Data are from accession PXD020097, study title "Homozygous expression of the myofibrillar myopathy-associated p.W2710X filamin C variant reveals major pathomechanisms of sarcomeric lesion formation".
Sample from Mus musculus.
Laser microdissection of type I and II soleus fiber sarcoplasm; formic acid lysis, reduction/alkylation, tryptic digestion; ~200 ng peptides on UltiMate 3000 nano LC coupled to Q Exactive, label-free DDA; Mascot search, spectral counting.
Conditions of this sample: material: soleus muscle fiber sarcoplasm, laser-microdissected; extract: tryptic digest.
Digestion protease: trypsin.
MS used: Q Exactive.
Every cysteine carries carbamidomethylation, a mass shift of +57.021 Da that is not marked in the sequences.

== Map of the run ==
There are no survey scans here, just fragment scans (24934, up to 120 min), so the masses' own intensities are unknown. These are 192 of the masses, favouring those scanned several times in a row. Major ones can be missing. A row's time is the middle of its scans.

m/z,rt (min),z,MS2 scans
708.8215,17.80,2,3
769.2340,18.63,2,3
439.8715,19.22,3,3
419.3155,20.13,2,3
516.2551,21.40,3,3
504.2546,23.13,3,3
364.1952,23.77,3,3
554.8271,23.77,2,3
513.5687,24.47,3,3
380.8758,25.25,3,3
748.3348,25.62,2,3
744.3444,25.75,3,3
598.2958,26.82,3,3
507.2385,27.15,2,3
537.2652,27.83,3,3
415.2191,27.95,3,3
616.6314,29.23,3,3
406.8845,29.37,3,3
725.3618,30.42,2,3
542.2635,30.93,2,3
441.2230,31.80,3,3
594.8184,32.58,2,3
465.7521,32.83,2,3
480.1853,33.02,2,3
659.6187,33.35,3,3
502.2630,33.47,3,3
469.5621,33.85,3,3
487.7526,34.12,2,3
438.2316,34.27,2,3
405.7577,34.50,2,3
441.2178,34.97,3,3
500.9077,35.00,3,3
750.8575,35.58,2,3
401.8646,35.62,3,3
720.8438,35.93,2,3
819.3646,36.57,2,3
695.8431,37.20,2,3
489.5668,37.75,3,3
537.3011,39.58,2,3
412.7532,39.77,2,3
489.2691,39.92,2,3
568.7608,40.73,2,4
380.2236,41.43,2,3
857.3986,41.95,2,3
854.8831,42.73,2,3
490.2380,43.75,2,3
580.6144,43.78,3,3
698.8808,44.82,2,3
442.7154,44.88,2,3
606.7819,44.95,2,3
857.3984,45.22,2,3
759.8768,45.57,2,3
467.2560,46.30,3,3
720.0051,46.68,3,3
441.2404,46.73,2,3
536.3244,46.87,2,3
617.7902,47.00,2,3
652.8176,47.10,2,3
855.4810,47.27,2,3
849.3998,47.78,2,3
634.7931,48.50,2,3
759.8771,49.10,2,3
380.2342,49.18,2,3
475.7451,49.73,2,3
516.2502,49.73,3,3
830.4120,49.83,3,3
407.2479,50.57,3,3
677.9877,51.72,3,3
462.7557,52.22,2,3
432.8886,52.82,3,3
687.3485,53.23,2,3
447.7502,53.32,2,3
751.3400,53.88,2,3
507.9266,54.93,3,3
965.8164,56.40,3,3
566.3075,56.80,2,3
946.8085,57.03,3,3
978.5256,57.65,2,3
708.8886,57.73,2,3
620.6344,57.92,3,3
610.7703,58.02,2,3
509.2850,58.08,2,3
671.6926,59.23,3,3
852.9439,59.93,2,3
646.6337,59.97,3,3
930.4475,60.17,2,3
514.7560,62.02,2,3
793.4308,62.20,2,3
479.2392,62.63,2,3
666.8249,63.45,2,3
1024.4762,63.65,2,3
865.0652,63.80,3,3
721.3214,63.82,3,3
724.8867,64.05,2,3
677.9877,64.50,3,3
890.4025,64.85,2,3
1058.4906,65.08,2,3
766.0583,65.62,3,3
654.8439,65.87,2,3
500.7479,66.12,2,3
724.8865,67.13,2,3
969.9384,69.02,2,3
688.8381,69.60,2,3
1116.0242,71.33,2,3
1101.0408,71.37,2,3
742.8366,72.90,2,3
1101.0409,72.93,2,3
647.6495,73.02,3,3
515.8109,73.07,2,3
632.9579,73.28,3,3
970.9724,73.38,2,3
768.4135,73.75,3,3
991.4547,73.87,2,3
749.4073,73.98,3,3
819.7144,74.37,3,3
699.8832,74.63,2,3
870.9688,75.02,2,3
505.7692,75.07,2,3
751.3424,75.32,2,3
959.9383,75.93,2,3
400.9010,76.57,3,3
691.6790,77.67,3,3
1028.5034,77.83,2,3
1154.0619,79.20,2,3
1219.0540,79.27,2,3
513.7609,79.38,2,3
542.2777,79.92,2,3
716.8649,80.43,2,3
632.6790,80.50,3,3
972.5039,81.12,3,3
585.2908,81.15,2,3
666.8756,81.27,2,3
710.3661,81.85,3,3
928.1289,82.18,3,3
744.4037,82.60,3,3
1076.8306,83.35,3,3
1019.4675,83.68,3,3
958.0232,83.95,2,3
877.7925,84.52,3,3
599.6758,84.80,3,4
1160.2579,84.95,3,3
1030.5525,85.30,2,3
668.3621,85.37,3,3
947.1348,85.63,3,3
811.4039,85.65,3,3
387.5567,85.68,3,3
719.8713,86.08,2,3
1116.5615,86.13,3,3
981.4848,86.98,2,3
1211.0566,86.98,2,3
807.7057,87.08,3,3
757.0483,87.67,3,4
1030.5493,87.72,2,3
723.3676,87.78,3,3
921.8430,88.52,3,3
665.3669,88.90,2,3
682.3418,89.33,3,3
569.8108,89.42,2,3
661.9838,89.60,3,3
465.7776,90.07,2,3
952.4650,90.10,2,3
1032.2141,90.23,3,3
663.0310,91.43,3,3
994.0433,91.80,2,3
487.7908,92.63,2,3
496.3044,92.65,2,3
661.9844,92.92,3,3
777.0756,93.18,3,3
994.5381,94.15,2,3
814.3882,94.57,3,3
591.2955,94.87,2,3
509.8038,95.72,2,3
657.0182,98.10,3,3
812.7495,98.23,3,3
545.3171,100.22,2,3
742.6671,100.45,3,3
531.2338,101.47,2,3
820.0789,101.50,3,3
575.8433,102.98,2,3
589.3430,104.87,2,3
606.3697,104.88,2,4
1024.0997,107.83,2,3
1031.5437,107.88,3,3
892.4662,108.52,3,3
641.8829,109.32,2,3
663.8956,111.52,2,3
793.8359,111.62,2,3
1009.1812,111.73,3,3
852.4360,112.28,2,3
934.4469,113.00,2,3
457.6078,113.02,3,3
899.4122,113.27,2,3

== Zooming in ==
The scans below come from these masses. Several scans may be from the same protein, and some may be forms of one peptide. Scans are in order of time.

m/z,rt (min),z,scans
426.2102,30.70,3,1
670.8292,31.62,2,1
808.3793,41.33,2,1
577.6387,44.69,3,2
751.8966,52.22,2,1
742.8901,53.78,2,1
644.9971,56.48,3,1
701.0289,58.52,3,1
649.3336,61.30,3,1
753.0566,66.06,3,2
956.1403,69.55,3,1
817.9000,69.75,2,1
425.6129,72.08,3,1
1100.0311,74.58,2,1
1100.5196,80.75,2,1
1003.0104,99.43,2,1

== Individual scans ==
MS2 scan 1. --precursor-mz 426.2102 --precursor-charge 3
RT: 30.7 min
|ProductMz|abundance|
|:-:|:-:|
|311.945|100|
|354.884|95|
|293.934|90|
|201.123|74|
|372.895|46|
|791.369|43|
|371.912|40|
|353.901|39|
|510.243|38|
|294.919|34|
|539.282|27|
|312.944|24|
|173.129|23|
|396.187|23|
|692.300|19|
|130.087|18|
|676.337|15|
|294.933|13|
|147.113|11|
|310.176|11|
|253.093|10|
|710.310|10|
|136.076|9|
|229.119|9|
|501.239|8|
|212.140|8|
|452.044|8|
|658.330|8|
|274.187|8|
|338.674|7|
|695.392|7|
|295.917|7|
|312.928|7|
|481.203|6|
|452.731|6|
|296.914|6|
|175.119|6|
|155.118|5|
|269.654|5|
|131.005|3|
Peak annotations: y1 +K (147.113); y2 +Y (310.176); y4 +TQ (539.282); y5 +H (676.337); y5²⁺ (338.674); y6 +D (791.369); y6²⁺ (396.187); y7²⁺ +I (452.731); y8²⁺ +D (510.243); y1-NH3 (130.087); y5-H2O (658.330); y8-H2O²⁺ (501.239); int(DIDH) (481.203); imm Y (136.076)
Assignment: GSIDIDHTQYK (confidence 99%)
Source protein: Myosin-2 (Myh2, G3UW82) (or a close relative)

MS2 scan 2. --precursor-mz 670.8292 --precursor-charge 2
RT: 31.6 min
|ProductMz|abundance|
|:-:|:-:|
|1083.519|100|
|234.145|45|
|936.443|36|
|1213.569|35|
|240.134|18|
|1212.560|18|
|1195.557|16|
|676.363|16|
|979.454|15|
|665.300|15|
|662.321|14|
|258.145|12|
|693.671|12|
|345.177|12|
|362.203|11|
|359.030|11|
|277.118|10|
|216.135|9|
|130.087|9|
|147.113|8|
Peak annotations: y1 +K (147.113); y2 +S (234.145); y3 +Q (362.203); y6 +SNL (676.363); y8 +EM (936.443); y9 +F (1083.519); y10 +E (1212.560); b2 +KE (258.145); b5 +FEM (665.300); b8 +SNL (979.454); y1-NH3 (130.087); y2-H2O (216.135); y3-NH3 (345.177); b2-H2O (240.134); precursor-NH3²⁺ (662.321); int(EF) (277.118)
Assignment: KEFEMSNLQSK (confidence 99%)
Source protein: Myosin-2 (Myh2, G3UW82) (or a close relative)

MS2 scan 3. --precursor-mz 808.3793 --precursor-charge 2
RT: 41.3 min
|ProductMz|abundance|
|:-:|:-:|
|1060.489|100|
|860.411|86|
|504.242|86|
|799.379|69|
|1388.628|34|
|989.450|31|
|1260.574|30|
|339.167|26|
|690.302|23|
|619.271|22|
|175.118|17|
Peak annotations: y1 +R (175.118); y4 +AEE (504.242); y5 +D (619.271); y6 +A (690.302); y8 +GL (860.411); y9 +E (989.450); y10 +A (1060.489); y12 +AE (1260.574); y13 +Q (1388.628); b3-NH3 (339.167); precursor-H2O²⁺ (799.379)
Assignment: QVQAEAEGLADAEER (confidence 99%)
Source protein: Myosin-2 (Myh2, G3UW82)

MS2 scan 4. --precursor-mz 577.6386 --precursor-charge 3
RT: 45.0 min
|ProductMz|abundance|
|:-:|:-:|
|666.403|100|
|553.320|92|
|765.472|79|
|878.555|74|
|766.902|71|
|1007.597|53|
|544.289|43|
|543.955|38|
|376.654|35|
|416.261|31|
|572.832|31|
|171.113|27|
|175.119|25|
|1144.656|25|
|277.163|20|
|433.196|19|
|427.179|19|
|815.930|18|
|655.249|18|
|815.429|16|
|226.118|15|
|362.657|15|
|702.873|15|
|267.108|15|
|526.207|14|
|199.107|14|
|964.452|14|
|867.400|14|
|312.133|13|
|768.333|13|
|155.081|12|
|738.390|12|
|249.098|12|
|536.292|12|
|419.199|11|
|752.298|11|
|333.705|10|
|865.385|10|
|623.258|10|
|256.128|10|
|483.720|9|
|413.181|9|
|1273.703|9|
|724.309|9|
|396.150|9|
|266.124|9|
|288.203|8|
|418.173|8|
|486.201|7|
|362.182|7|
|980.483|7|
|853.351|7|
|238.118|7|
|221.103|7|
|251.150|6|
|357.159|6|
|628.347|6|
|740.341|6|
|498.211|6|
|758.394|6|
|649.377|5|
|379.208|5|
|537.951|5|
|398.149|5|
Peak annotations: y1 +R (175.119); y2 +L (288.203); y3 +Q (416.261); y4 +H (553.320); y4²⁺ (277.163); y5 +L (666.403); y5²⁺ (333.705); y6 +V (765.472); y7 +L (878.555); y8 +E (1007.597); y9 +H (1144.656); y9²⁺ (572.832); y10 +E (1273.703); y11²⁺ +M (702.873); y12²⁺ +A (738.390); y13²⁺ +G (766.902); y14²⁺ +P (815.429); y14³⁺ (543.955); b2 +TP (199.107); b3 +G (256.128); b7 (724.309); b7²⁺ (362.657); b8 +E (853.351); b8²⁺ (427.179); b9²⁺ +L (483.720); y4-NH3 (536.292); y5-NH3 (649.377); y10-H2O²⁺ (628.347); y13-NH3²⁺ (758.394); b3-H2O (238.118); b8-H2O²⁺ (418.173); a2 (171.113); int(PG) (155.081); int(PGA) (226.118); int(EH-H2O) (249.098); int(LH) (251.150); int(HQ) (266.124); int(EH) (267.108); int(PGAM) (357.159); int(LHQ) (379.208); int(EHE) (396.150); int(MEH) (398.149); int(PGAME) (486.201); int(PGAMEH) (623.258); y14³⁺ M+1 (544.289); y14²⁺ M+1 (815.930)
Assignment: TPGAMEHELVLHQLR (confidence 99%)
Source protein: Myosin-2 (Myh2, G3UW82) (or a close relative)

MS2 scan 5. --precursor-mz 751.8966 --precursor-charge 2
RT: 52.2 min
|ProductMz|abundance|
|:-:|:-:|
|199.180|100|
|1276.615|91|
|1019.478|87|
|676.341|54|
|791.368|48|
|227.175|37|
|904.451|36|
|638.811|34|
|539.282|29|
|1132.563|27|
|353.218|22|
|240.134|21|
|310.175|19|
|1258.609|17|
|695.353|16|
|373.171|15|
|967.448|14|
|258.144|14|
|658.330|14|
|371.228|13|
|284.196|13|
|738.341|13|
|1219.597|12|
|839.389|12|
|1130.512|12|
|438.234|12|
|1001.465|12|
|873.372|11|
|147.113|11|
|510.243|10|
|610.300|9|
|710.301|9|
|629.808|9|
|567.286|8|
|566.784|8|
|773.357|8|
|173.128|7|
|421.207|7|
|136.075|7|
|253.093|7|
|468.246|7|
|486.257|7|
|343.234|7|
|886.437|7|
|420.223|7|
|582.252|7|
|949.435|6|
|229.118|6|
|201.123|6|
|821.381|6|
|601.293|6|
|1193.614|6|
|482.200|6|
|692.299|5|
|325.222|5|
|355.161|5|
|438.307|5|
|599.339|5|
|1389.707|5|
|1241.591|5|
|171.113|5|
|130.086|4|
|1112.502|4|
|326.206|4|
Against scan 1, the neutral mass is about 226.17 Da heavier. The peaks in common include scan 1's y1, y2, y4, y5, y6 and y8²⁺.
Peak annotations: y1 +K (147.113); y2 +Y (310.175); y3 +Q (438.234); y4 +T (539.282); y5 +H (676.341); y6 +D (791.368); y7 +I (904.451); y8 +D (1019.478); y8²⁺ (510.243); y9 +I (1132.563); y9²⁺ (566.784); y10 +S (1219.597); y10²⁺ (610.300); y11 +G (1276.615); y11²⁺ (638.811); y12 +L (1389.707); y12²⁺ (695.353); b2 +LL (227.175); b3 +G (284.196); b4 +S (371.228); b6 +ID (599.339); b11 (1193.614); y1-NH3 (130.086); y3-H2O (420.223); y3-NH3 (421.207); y5-H2O (658.330); y6-H2O (773.357); y7-H2O (886.437); y8-H2O (1001.465); y10-H2O²⁺ (601.293); y11-H2O (1258.609); y11-H2O²⁺ (629.808); b4-H2O (353.218); a2 (199.180); a4 (343.234); int(LG) (171.113); int(SI-CO) (173.128); int(SI) (201.123); int(ID) (229.118); int(LGS-H2O) (240.134); int(DH) (253.093); int(LGS) (258.144); int(GSID) (373.171); int(DHTQ) (482.200); imm Y (136.075); y9²⁺ M+1 (567.286)
Assignment: LLGSIDIDHTQYK (confidence 99%)
Source protein: Myosin-2 (Myh2, G3UW82) (or a close relative)

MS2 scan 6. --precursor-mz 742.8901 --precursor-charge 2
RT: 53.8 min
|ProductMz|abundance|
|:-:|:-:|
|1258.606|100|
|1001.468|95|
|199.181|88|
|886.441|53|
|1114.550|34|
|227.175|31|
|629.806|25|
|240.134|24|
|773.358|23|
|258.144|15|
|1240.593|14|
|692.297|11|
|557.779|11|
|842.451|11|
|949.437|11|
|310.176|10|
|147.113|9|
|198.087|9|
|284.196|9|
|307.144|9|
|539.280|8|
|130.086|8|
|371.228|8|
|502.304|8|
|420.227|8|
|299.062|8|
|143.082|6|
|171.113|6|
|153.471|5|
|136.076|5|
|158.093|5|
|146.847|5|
Compared with scan 5, this peptide measures about 18.01 Da lighter. Shared peaks include scan 5's b2, b3, b4, y1, y2 and y4. Moved by the same mass, divided by the ion's charge: that scan's y6 to 773.358, y7 to 886.441, y8 to 1001.468, y9 to 1114.550, y9²⁺ to 557.779.
Peak annotations: y1 +K (147.113); y2 +Y (310.176); y4 +TQ (539.280); y6 +D(-18.01)H (773.358); y7 +I (886.441); y8 +D (1001.468); y9 +I (1114.550); y9²⁺ (557.779); y11 +GS (1258.606); y11²⁺ (629.806); b2 +LL (227.175); b3 +G (284.196); b4 +S (371.228); y1-NH3 (130.086); y3-H2O (420.227); y11-H2O (1240.593); a2 (199.181); int(LG) (171.113); int(LGS-H2O) (240.134); int(LGS) (258.144); imm Y (136.076)
Assignment: LLGSIDID(-18.01)HTQYK (confidence 85%)
Source protein: Myosin-2 (Myh2, G3UW82) (or a close relative)

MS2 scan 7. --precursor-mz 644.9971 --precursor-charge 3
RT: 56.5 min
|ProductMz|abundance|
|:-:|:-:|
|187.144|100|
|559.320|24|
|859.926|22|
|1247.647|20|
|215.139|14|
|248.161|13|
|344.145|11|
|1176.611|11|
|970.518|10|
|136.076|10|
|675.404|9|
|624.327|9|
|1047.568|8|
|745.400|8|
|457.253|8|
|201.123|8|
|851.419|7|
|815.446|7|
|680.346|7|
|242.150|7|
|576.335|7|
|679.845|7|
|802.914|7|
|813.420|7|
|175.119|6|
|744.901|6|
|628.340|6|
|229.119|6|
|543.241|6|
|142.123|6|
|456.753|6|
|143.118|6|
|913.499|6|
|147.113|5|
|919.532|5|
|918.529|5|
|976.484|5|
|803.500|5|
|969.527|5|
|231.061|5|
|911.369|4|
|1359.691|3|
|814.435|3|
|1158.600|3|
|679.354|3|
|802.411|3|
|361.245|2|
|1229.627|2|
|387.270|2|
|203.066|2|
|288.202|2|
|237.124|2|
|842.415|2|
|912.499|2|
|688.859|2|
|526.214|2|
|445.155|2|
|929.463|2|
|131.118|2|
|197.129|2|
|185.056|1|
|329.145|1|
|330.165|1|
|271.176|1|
Peak annotations: y1 +K (147.113); y2 +T (248.161); y3 +L (361.245); y5 +NT (576.335); y6 +V (675.404); y7 +K (803.500); y8 +D (918.529); y9 +E (1047.568); y10 +E (1176.611); y11 +A (1247.647); y11²⁺ (624.327); y13²⁺ +LQ (744.901); y14²⁺ +D (802.411); y15²⁺ +D (859.926); b2 +TL (215.139); b3 +D (330.165); y10-H2O (1158.600); y11-H2O (1229.627); y12-H2O²⁺ (679.354); y12-NH3²⁺ (679.845); y15-NH3²⁺ (851.419); b2-H2O (197.129); a2 (187.144); int(LD-CO) (201.123); int(DD-CO) (203.066); int(LD) (229.119); int(DD) (231.061); int(LQ) (242.150); int(QAE) (329.145); int(LDD) (344.145); int(AEED) (445.155); y12-NH3²⁺ M+1 (680.346); y13²⁺ M+1 (745.400); y8 M+1 (919.532)
Assignment: TLDDLQAEEDKVNTLTK (confidence 99%)
Source protein: Myosin-2 (Myh2, G3UW82) (or a close relative)

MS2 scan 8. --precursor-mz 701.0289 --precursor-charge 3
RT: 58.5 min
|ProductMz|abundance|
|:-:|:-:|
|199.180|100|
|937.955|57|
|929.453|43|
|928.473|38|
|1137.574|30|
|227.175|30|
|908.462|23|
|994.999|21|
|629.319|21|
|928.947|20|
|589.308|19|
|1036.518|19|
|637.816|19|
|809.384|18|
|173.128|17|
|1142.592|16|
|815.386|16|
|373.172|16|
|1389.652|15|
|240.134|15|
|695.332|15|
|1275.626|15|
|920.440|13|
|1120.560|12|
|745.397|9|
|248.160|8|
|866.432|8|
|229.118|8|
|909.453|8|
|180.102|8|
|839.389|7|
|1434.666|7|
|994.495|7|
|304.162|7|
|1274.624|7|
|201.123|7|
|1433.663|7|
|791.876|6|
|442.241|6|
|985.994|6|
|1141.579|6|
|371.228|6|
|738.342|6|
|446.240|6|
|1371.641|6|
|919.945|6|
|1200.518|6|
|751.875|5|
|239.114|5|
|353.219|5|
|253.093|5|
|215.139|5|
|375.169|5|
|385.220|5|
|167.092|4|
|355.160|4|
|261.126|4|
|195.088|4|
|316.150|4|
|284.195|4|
Compared with scan 5, the neutral mass is about 598.29 Da heavier. The peaks in common include that scan's b2, b3 and b4. Moved by the same mass: that scan's y1 to 745.397 (y6 here), y2 to 908.462 (y7 here), y3 to 1036.518 (y8 here), y4 to 1137.574 (y9 here), y5 to 1274.624 (y10 here).
Peak annotations: y2 +TK (248.160); y3 +H (385.220); y4 +G (442.241); y5 +F (589.308); y6 +K(+27.99) (745.397); y7 +Y (908.462); y8 +Q (1036.518); y9 +T (1137.574); y10 +H (1274.624); y10²⁺ (637.816); y11 +D (1389.652); y11²⁺ (695.332); y12²⁺ +I (751.875); y13²⁺ +D (809.384); y16²⁺ +GSI (937.955); y17²⁺ +L (994.495); b2 +LL (227.175); b3 +G (284.195); b4 +S (371.228); y11-H2O (1371.641); y16-H2O²⁺ (928.947); b4-H2O (353.219); a2 (199.180); int(GH-CO) (167.092); int(SI-CO) (173.128); int(GH) (195.088); int(SI) (201.123); int(ID) (229.118); int(HT) (239.114); int(DH) (253.093); int(SID) (316.150); int(GSID) (373.172); y16-H2O²⁺ M+1 (929.453)
Assignment: LLGSIDIDHTQYK(+27.99)FGHTK (confidence 90%)
Source protein: Myosin-2 (Myh2, G3UW82) (or a close relative)

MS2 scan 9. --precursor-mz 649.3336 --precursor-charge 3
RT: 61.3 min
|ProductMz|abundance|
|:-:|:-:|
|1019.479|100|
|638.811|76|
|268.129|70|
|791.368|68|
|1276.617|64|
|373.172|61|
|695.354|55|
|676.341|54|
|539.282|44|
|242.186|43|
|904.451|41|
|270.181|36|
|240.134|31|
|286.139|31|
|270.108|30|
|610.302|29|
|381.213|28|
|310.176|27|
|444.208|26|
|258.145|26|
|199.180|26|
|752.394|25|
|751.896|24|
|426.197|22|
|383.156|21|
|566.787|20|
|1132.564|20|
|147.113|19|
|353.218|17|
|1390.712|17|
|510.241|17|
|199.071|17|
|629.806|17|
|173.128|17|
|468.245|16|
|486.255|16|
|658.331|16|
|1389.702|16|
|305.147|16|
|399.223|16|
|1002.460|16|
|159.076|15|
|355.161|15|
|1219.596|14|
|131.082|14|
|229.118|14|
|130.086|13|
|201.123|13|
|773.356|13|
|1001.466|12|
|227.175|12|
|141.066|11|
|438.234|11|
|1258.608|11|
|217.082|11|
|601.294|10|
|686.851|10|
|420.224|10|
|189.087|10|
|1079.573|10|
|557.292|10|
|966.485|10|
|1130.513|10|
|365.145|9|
Against scan 5, this peptide measures about 443.20 Da heavier. Shared peaks include scan 5's y9, y9²⁺, y10, y10²⁺, y11, y11²⁺, y12 and y12²⁺.
Peak annotations: y1 +K (147.113); y2 +Y (310.176); y3 +Q (438.234); y4 +T (539.282); y5 +H (676.341); y6 +D (791.368); y7 +I (904.451); y8 +D (1019.479); y8²⁺ (510.241); y9 +I (1132.564); y9²⁺ (566.787); y10 +S (1219.596); y10²⁺ (610.302); y11 +G (1276.617); y11²⁺ (638.811); y12 +L (1389.702); y12²⁺ (695.354); y13²⁺ +L (751.896); b2 +AS (159.076); b4 +EK(+27.99) (444.208); b5 +L (557.292); y1-NH3 (130.086); y3-H2O (420.224); y5-H2O (658.331); y6-H2O (773.356); y8-H2O (1001.466); y8-NH3 (1002.460); y10-H2O²⁺ (601.294); y11-H2O (1258.608); y11-H2O²⁺ (629.806); b2-H2O (141.066); b3-H2O (270.108); b4-H2O (426.197); a2 (131.082); int(SI-CO) (173.128); int(SE-CO) (189.087); int(SE-H2O) (199.071); int(LL-CO) (199.180); int(SI) (201.123); int(SE) (217.082); int(LL) (227.175); int(ID) (229.118); int(LGS-H2O) (240.134); int(K(+27.99)L-CO) (242.186); int(LGS) (258.145); int(EK(+27.99)-H2O) (268.129); int(K(+27.99)L) (270.181); int(EK(+27.99)) (286.139); int(SEK(+27.99)-H2O) (355.161); int(SEK(+27.99)) (373.172); int(EK(+27.99)L-H2O) (381.213); int(EK(+27.99)L) (399.223); int(SEK(+27.99)L) (486.255); y13²⁺ M+1 (752.394); y12 M+1 (1390.712)
Assignment: ASEK(+27.99)LLGSIDIDHTQYK (confidence 90%)
Source protein: Myosin-2 (Myh2, G3UW82) (or a close relative)

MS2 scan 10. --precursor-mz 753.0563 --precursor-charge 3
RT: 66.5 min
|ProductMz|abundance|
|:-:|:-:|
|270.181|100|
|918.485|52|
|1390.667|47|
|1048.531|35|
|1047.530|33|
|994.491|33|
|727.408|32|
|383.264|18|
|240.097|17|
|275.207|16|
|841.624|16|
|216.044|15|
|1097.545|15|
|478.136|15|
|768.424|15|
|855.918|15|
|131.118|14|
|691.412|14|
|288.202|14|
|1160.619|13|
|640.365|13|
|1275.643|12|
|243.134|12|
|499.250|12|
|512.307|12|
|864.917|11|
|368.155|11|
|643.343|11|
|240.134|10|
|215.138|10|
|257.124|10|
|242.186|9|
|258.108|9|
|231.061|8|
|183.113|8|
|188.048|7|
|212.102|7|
Peak annotations: y2 +KK (275.207); y8 (918.485); y9 +E (1047.530); y10 +L (1160.619); y11 +D (1275.643); y12 +D (1390.667); y17²⁺ (994.491); b2 +(+27.99)-IK (270.181); b3 +L (383.264); b4 +E (512.307); b5 +Q (640.365); b6 +Q (768.424); b9 +VDD (1097.545); y5-H2O (643.343); y15-NH3²⁺ (864.917); a2 (242.186); int(LE-CO) (215.138); int(DD) (231.061); int(EQ-H2O) (240.097); int(LE) (243.134); int(QQ) (257.124); int(EQ) (258.108); int(LEQQ) (499.250); y9 M+1 (1048.531)
Assignment: (+27.99)-IKLEQQVDDLEGSLEQEKK (confidence 85%)
Source protein: Myosin-2 (Myh2, G3UW82) (or a close relative)

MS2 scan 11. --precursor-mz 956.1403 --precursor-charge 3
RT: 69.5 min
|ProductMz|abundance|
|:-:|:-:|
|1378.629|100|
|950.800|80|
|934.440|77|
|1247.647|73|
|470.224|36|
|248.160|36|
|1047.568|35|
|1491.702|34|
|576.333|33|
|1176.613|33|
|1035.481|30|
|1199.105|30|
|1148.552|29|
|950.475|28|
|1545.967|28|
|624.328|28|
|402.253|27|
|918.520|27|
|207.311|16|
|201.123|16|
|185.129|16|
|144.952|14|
Compared with scan 7, this peptide measures about 933.43 Da heavier. Shared peaks include scan 7's y2, y5, y8, y9, y10, y11 and y11²⁺. Moved by the same mass: scan 7's b2 to 1148.552 (b10 here).
Peak annotations: y2 +TK (248.160); y5 +NTL (576.333); y7²⁺ +KV (402.253); y8 +D (918.520); y9 +E (1047.568); y10 +E (1176.613); y11 +A (1247.647); y11²⁺ (624.328); y21²⁺ (1199.105); b4 (470.224); b8 (934.440); b9 +T (1035.481); b10 +L (1148.552); b12 +DD (1378.629); b13 +L (1491.702); a2 (185.129); precursor-NH3³⁺ (950.475)
Assignment: (+27.99)-ALQEAHQQTLDDLQAEEDKVNTLTK (confidence 55%)
Source protein: Myosin-2 (Myh2, G3UW82) (or a close relative), if the peptide is right

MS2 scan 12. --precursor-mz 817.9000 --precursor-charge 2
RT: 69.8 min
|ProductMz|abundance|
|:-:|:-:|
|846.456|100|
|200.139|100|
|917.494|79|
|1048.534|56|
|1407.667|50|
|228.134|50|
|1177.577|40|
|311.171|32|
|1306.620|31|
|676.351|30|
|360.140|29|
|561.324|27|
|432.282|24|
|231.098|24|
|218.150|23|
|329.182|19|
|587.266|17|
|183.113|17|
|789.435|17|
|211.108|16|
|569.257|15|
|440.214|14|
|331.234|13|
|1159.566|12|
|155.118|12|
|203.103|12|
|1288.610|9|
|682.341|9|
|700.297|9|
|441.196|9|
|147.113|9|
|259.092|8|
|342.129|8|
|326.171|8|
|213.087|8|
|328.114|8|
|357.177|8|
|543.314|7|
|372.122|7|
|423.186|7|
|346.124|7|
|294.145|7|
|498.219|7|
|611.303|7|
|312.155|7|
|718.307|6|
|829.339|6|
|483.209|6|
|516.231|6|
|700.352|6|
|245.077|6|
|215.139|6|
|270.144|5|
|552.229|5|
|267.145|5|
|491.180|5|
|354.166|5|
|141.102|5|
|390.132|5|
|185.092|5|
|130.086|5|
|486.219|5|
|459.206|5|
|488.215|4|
Peak annotations: y1 +K (147.113); y2 +A (218.150); y3 +I (331.234); y4 +T (432.282); y5 +E (561.324); y6 +D (676.351); y7 +L (789.435); y8 +G (846.456); y9 +A (917.494); y10 +M (1048.534); y11 +E (1177.577); y12 +E (1306.620); y13 +T (1407.667); b2 +NL (228.134); b3 +T (329.182); b5 +EE (587.266); b6 +M (718.307); y1-NH3 (130.086); y5-H2O (543.314); y11-H2O (1159.566); y12-H2O (1288.610); b2-NH3 (211.108); b3-H2O (311.171); b3-NH3 (312.155); b4-H2O (440.214); b4-NH3 (441.196); b5-H2O (569.257); b6-H2O (700.297); b8-NH3 (829.339); a2 (200.139); int(TE-CO) (203.103); int(TE-H2O) (213.087); int(LT) (215.139); int(TE) (231.098); int(DE) (245.077); int(EE) (259.092); int(DET-H2O) (328.114); int(TEE-H2O) (342.129); int(DET) (346.124); int(AGLD) (357.177); int(TEE) (360.140); int(EEM-H2O) (372.122); int(EEM) (390.132); int(LDET) (459.206); int(TEEM) (491.180)
Assignment: NLTEEMAGLDETIAK (confidence 99%)
Source protein: Myosin-2 (Myh2, G3UW82) (or a close relative)

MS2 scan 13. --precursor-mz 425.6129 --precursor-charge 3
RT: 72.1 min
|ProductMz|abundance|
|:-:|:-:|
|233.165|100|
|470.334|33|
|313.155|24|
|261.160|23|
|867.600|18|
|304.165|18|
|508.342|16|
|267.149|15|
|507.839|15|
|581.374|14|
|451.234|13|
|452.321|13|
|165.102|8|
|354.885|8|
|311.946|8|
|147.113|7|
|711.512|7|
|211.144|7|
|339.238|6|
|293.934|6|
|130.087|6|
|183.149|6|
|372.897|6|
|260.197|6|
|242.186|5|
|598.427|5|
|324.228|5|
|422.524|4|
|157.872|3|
Peak annotations: y1 +K (147.113); y2 +L (260.197); y4 +PL (470.334); y5 +K (598.427); y6 +I (711.512); y7 +K(+27.99) (867.600); y8²⁺ +F (507.839); y9²⁺ +F (581.374); b2 +LF (261.160); y1-NH3 (130.087); y2-H2O (242.186); y4-H2O (452.321); a2 (233.165); int(PL-CO) (183.149); int(PL) (211.144); int(FK(+27.99)) (304.165); int(PLL) (324.228); int(IKP) (339.238); int(FFK(+27.99)) (451.234); y8²⁺ M+1 (508.342)
Assignment: LFFK(+27.99)IKPLLK (confidence 90%)
Source protein: Myosin-2 (Myh2, G3UW82) (or a close relative)

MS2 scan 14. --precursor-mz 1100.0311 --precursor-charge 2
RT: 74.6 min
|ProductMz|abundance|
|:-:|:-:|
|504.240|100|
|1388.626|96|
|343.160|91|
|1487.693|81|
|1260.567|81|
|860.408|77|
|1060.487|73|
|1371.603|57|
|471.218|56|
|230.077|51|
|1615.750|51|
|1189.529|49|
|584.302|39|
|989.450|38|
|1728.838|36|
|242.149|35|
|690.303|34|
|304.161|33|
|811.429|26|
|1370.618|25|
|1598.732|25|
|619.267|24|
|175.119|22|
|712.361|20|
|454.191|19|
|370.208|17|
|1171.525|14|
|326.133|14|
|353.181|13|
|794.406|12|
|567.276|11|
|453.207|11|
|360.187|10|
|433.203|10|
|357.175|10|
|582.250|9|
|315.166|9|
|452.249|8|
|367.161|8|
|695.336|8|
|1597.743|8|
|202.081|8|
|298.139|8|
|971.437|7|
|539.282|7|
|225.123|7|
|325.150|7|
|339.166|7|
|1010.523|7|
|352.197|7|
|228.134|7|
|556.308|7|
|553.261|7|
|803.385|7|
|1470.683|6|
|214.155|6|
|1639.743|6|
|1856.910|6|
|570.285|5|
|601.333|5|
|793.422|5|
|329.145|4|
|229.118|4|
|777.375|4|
Compared with scan 3, the neutral mass is about 583.30 Da heavier. Recurring here: scan 3's y4, y5, y6, y8, y9, y10, y12 and y13.
Peak annotations: y1 +R (175.119); y2 +E (304.161); y3 +E (433.203); y4 +A (504.240); y5 +D (619.267); y6 +A (690.303); y7 +L (803.385); y8 +G (860.408); y9 +E (989.450); y10 +A (1060.487); y11 +E (1189.529); y12 +A (1260.567); y13 +Q (1388.626); y14 +V (1487.693); y15 +Q (1615.750); y16 +L (1728.838); b2 +ND (230.077); b3 +L (343.160); b4 +Q (471.218); b5 +L (584.302); b6 +Q (712.361); b7 +V (811.429); b9 +QA (1010.523); y9-H2O (971.437); y11-H2O (1171.525); y13-H2O (1370.618); y13-NH3 (1371.603); y15-H2O (1597.743); y15-NH3 (1598.732); b3-H2O (325.150); b3-NH3 (326.133); b4-H2O (453.207); b4-NH3 (454.191); b5-NH3 (567.276); b6-NH3 (695.336); b7-H2O (793.422); b7-NH3 (794.406); a2 (202.081); a3 (315.166); a5 (556.308); int(LQ-CO) (214.155); int(QV) (228.134); int(DL) (229.118); int(LQ) (242.149); int(QAE) (329.145); int(DLQ) (357.175); int(QLQ) (370.208)
Assignment: NDLQLQVQAEAEGLADAEER (confidence 99%)
Source protein: Myosin-2 (Myh2, G3UW82)

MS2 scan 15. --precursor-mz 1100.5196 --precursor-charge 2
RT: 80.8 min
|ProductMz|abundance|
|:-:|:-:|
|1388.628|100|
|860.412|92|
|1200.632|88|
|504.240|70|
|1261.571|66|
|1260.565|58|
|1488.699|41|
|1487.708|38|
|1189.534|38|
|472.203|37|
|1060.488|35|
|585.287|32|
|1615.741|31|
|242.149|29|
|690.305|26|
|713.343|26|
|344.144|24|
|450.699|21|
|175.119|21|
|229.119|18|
Compared with scan 14, the neutral mass is about 0.98 Da heavier. Recurring here: that scan's y6, y8, y10, y11, y12, y13, y14 and y15. Shifted by that mass: that scan's b3 to 344.144, b4 to 472.203, b5 to 585.287, b6 to 713.343.
Peak annotations: y1 +R (175.119); y4 +AEE (504.240); y6 +AD (690.305); y8 +GL (860.412); y10 +AE (1060.488); y11 +E (1189.534); y12 +A (1260.565); y13 +Q (1388.628); y14 +V (1487.708); y15 +Q (1615.741); b3 +N(+0.98)DL (344.144); b4 +Q (472.203); b5 +L (585.287); b6 +Q (713.343); int(DL) (229.119); int(LQ) (242.149); y12 M+1 (1261.571); y14 M+1 (1488.699)
Assignment: N(+0.98)DLQLQVQAEAEGLADAEER (confidence 95%)
Source protein: Myosin-2 (Myh2, G3UW82)

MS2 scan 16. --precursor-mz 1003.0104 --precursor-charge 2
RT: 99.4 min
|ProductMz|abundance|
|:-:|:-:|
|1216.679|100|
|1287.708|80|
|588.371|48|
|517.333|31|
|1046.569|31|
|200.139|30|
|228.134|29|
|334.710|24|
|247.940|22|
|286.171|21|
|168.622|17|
Peak annotations: y4 (517.333); y5 +A (588.371); y9 (1046.569); y11 +GL (1216.679); y12 +A (1287.708); b2 +NL (228.134); a2 (200.139)
Assignment: NLTEEMAGLDETIAK(+27.99)LTK (confidence 40%)
Source protein: Myosin-2 (Myh2, G3UW82) (or a close relative), if the peptide is right

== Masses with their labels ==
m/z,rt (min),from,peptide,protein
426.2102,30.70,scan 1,GSIDIDHTQYK,Myh2 (or a close relative)
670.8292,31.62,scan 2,KEFEMSNLQSK,Myh2 (or a close relative)
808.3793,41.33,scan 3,QVQAEAEGLADAEER,Myh2
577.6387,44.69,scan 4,TPGAMEHELVLHQLR,Myh2 (or a close relative)
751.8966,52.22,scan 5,LLGSIDIDHTQYK,Myh2 (or a close relative)
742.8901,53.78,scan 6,LLGSIDID(-18.01)HTQYK,Myh2 (or a close relative)
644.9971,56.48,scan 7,TLDDLQAEEDKVNTLTK,Myh2 (or a close relative)
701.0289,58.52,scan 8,LLGSIDIDHTQYK(+27.99)FGHTK,Myh2 (or a close relative)
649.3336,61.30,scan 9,ASEK(+27.99)LLGSIDIDHTQYK,Myh2 (or a close relative)
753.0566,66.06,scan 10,(+27.99)-IKLEQQVDDLEGSLEQEKK,Myh2 (or a close relative)
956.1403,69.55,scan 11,(+27.99)-ALQEAHQQTLDDLQAEEDKVNTLTK (uncertain),"Myh2 (or a close relative), if the peptide is right"
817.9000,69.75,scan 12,NLTEEMAGLDETIAK,Myh2 (or a close relative)
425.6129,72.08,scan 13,LFFK(+27.99)IKPLLK,Myh2 (or a close relative)
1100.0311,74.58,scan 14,NDLQLQVQAEAEGLADAEER,Myh2
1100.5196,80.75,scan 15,N(+0.98)DLQLQVQAEAEGLADAEER,Myh2
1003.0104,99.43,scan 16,NLTEEMAGLDETIAK(+27.99)LTK (only a guess),"Myh2 (or a close relative), if the peptide is right"

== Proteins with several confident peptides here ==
- Scans 1, 2, 3, 4, 5, 6, 7, 8, 9, 10, 12, 13, 14 and 15: 12 peptides of Myosin-2 (Myh2, G3UW82). These scans cover residues 687-701, 748-769, 839-848, 892-911, 984-998, 1013-1029, 1032-1050 and 1090-1100 of its 1942 residues. 10 of the peptides could also come from a close relative. Scans 11 and 16 may belong here too.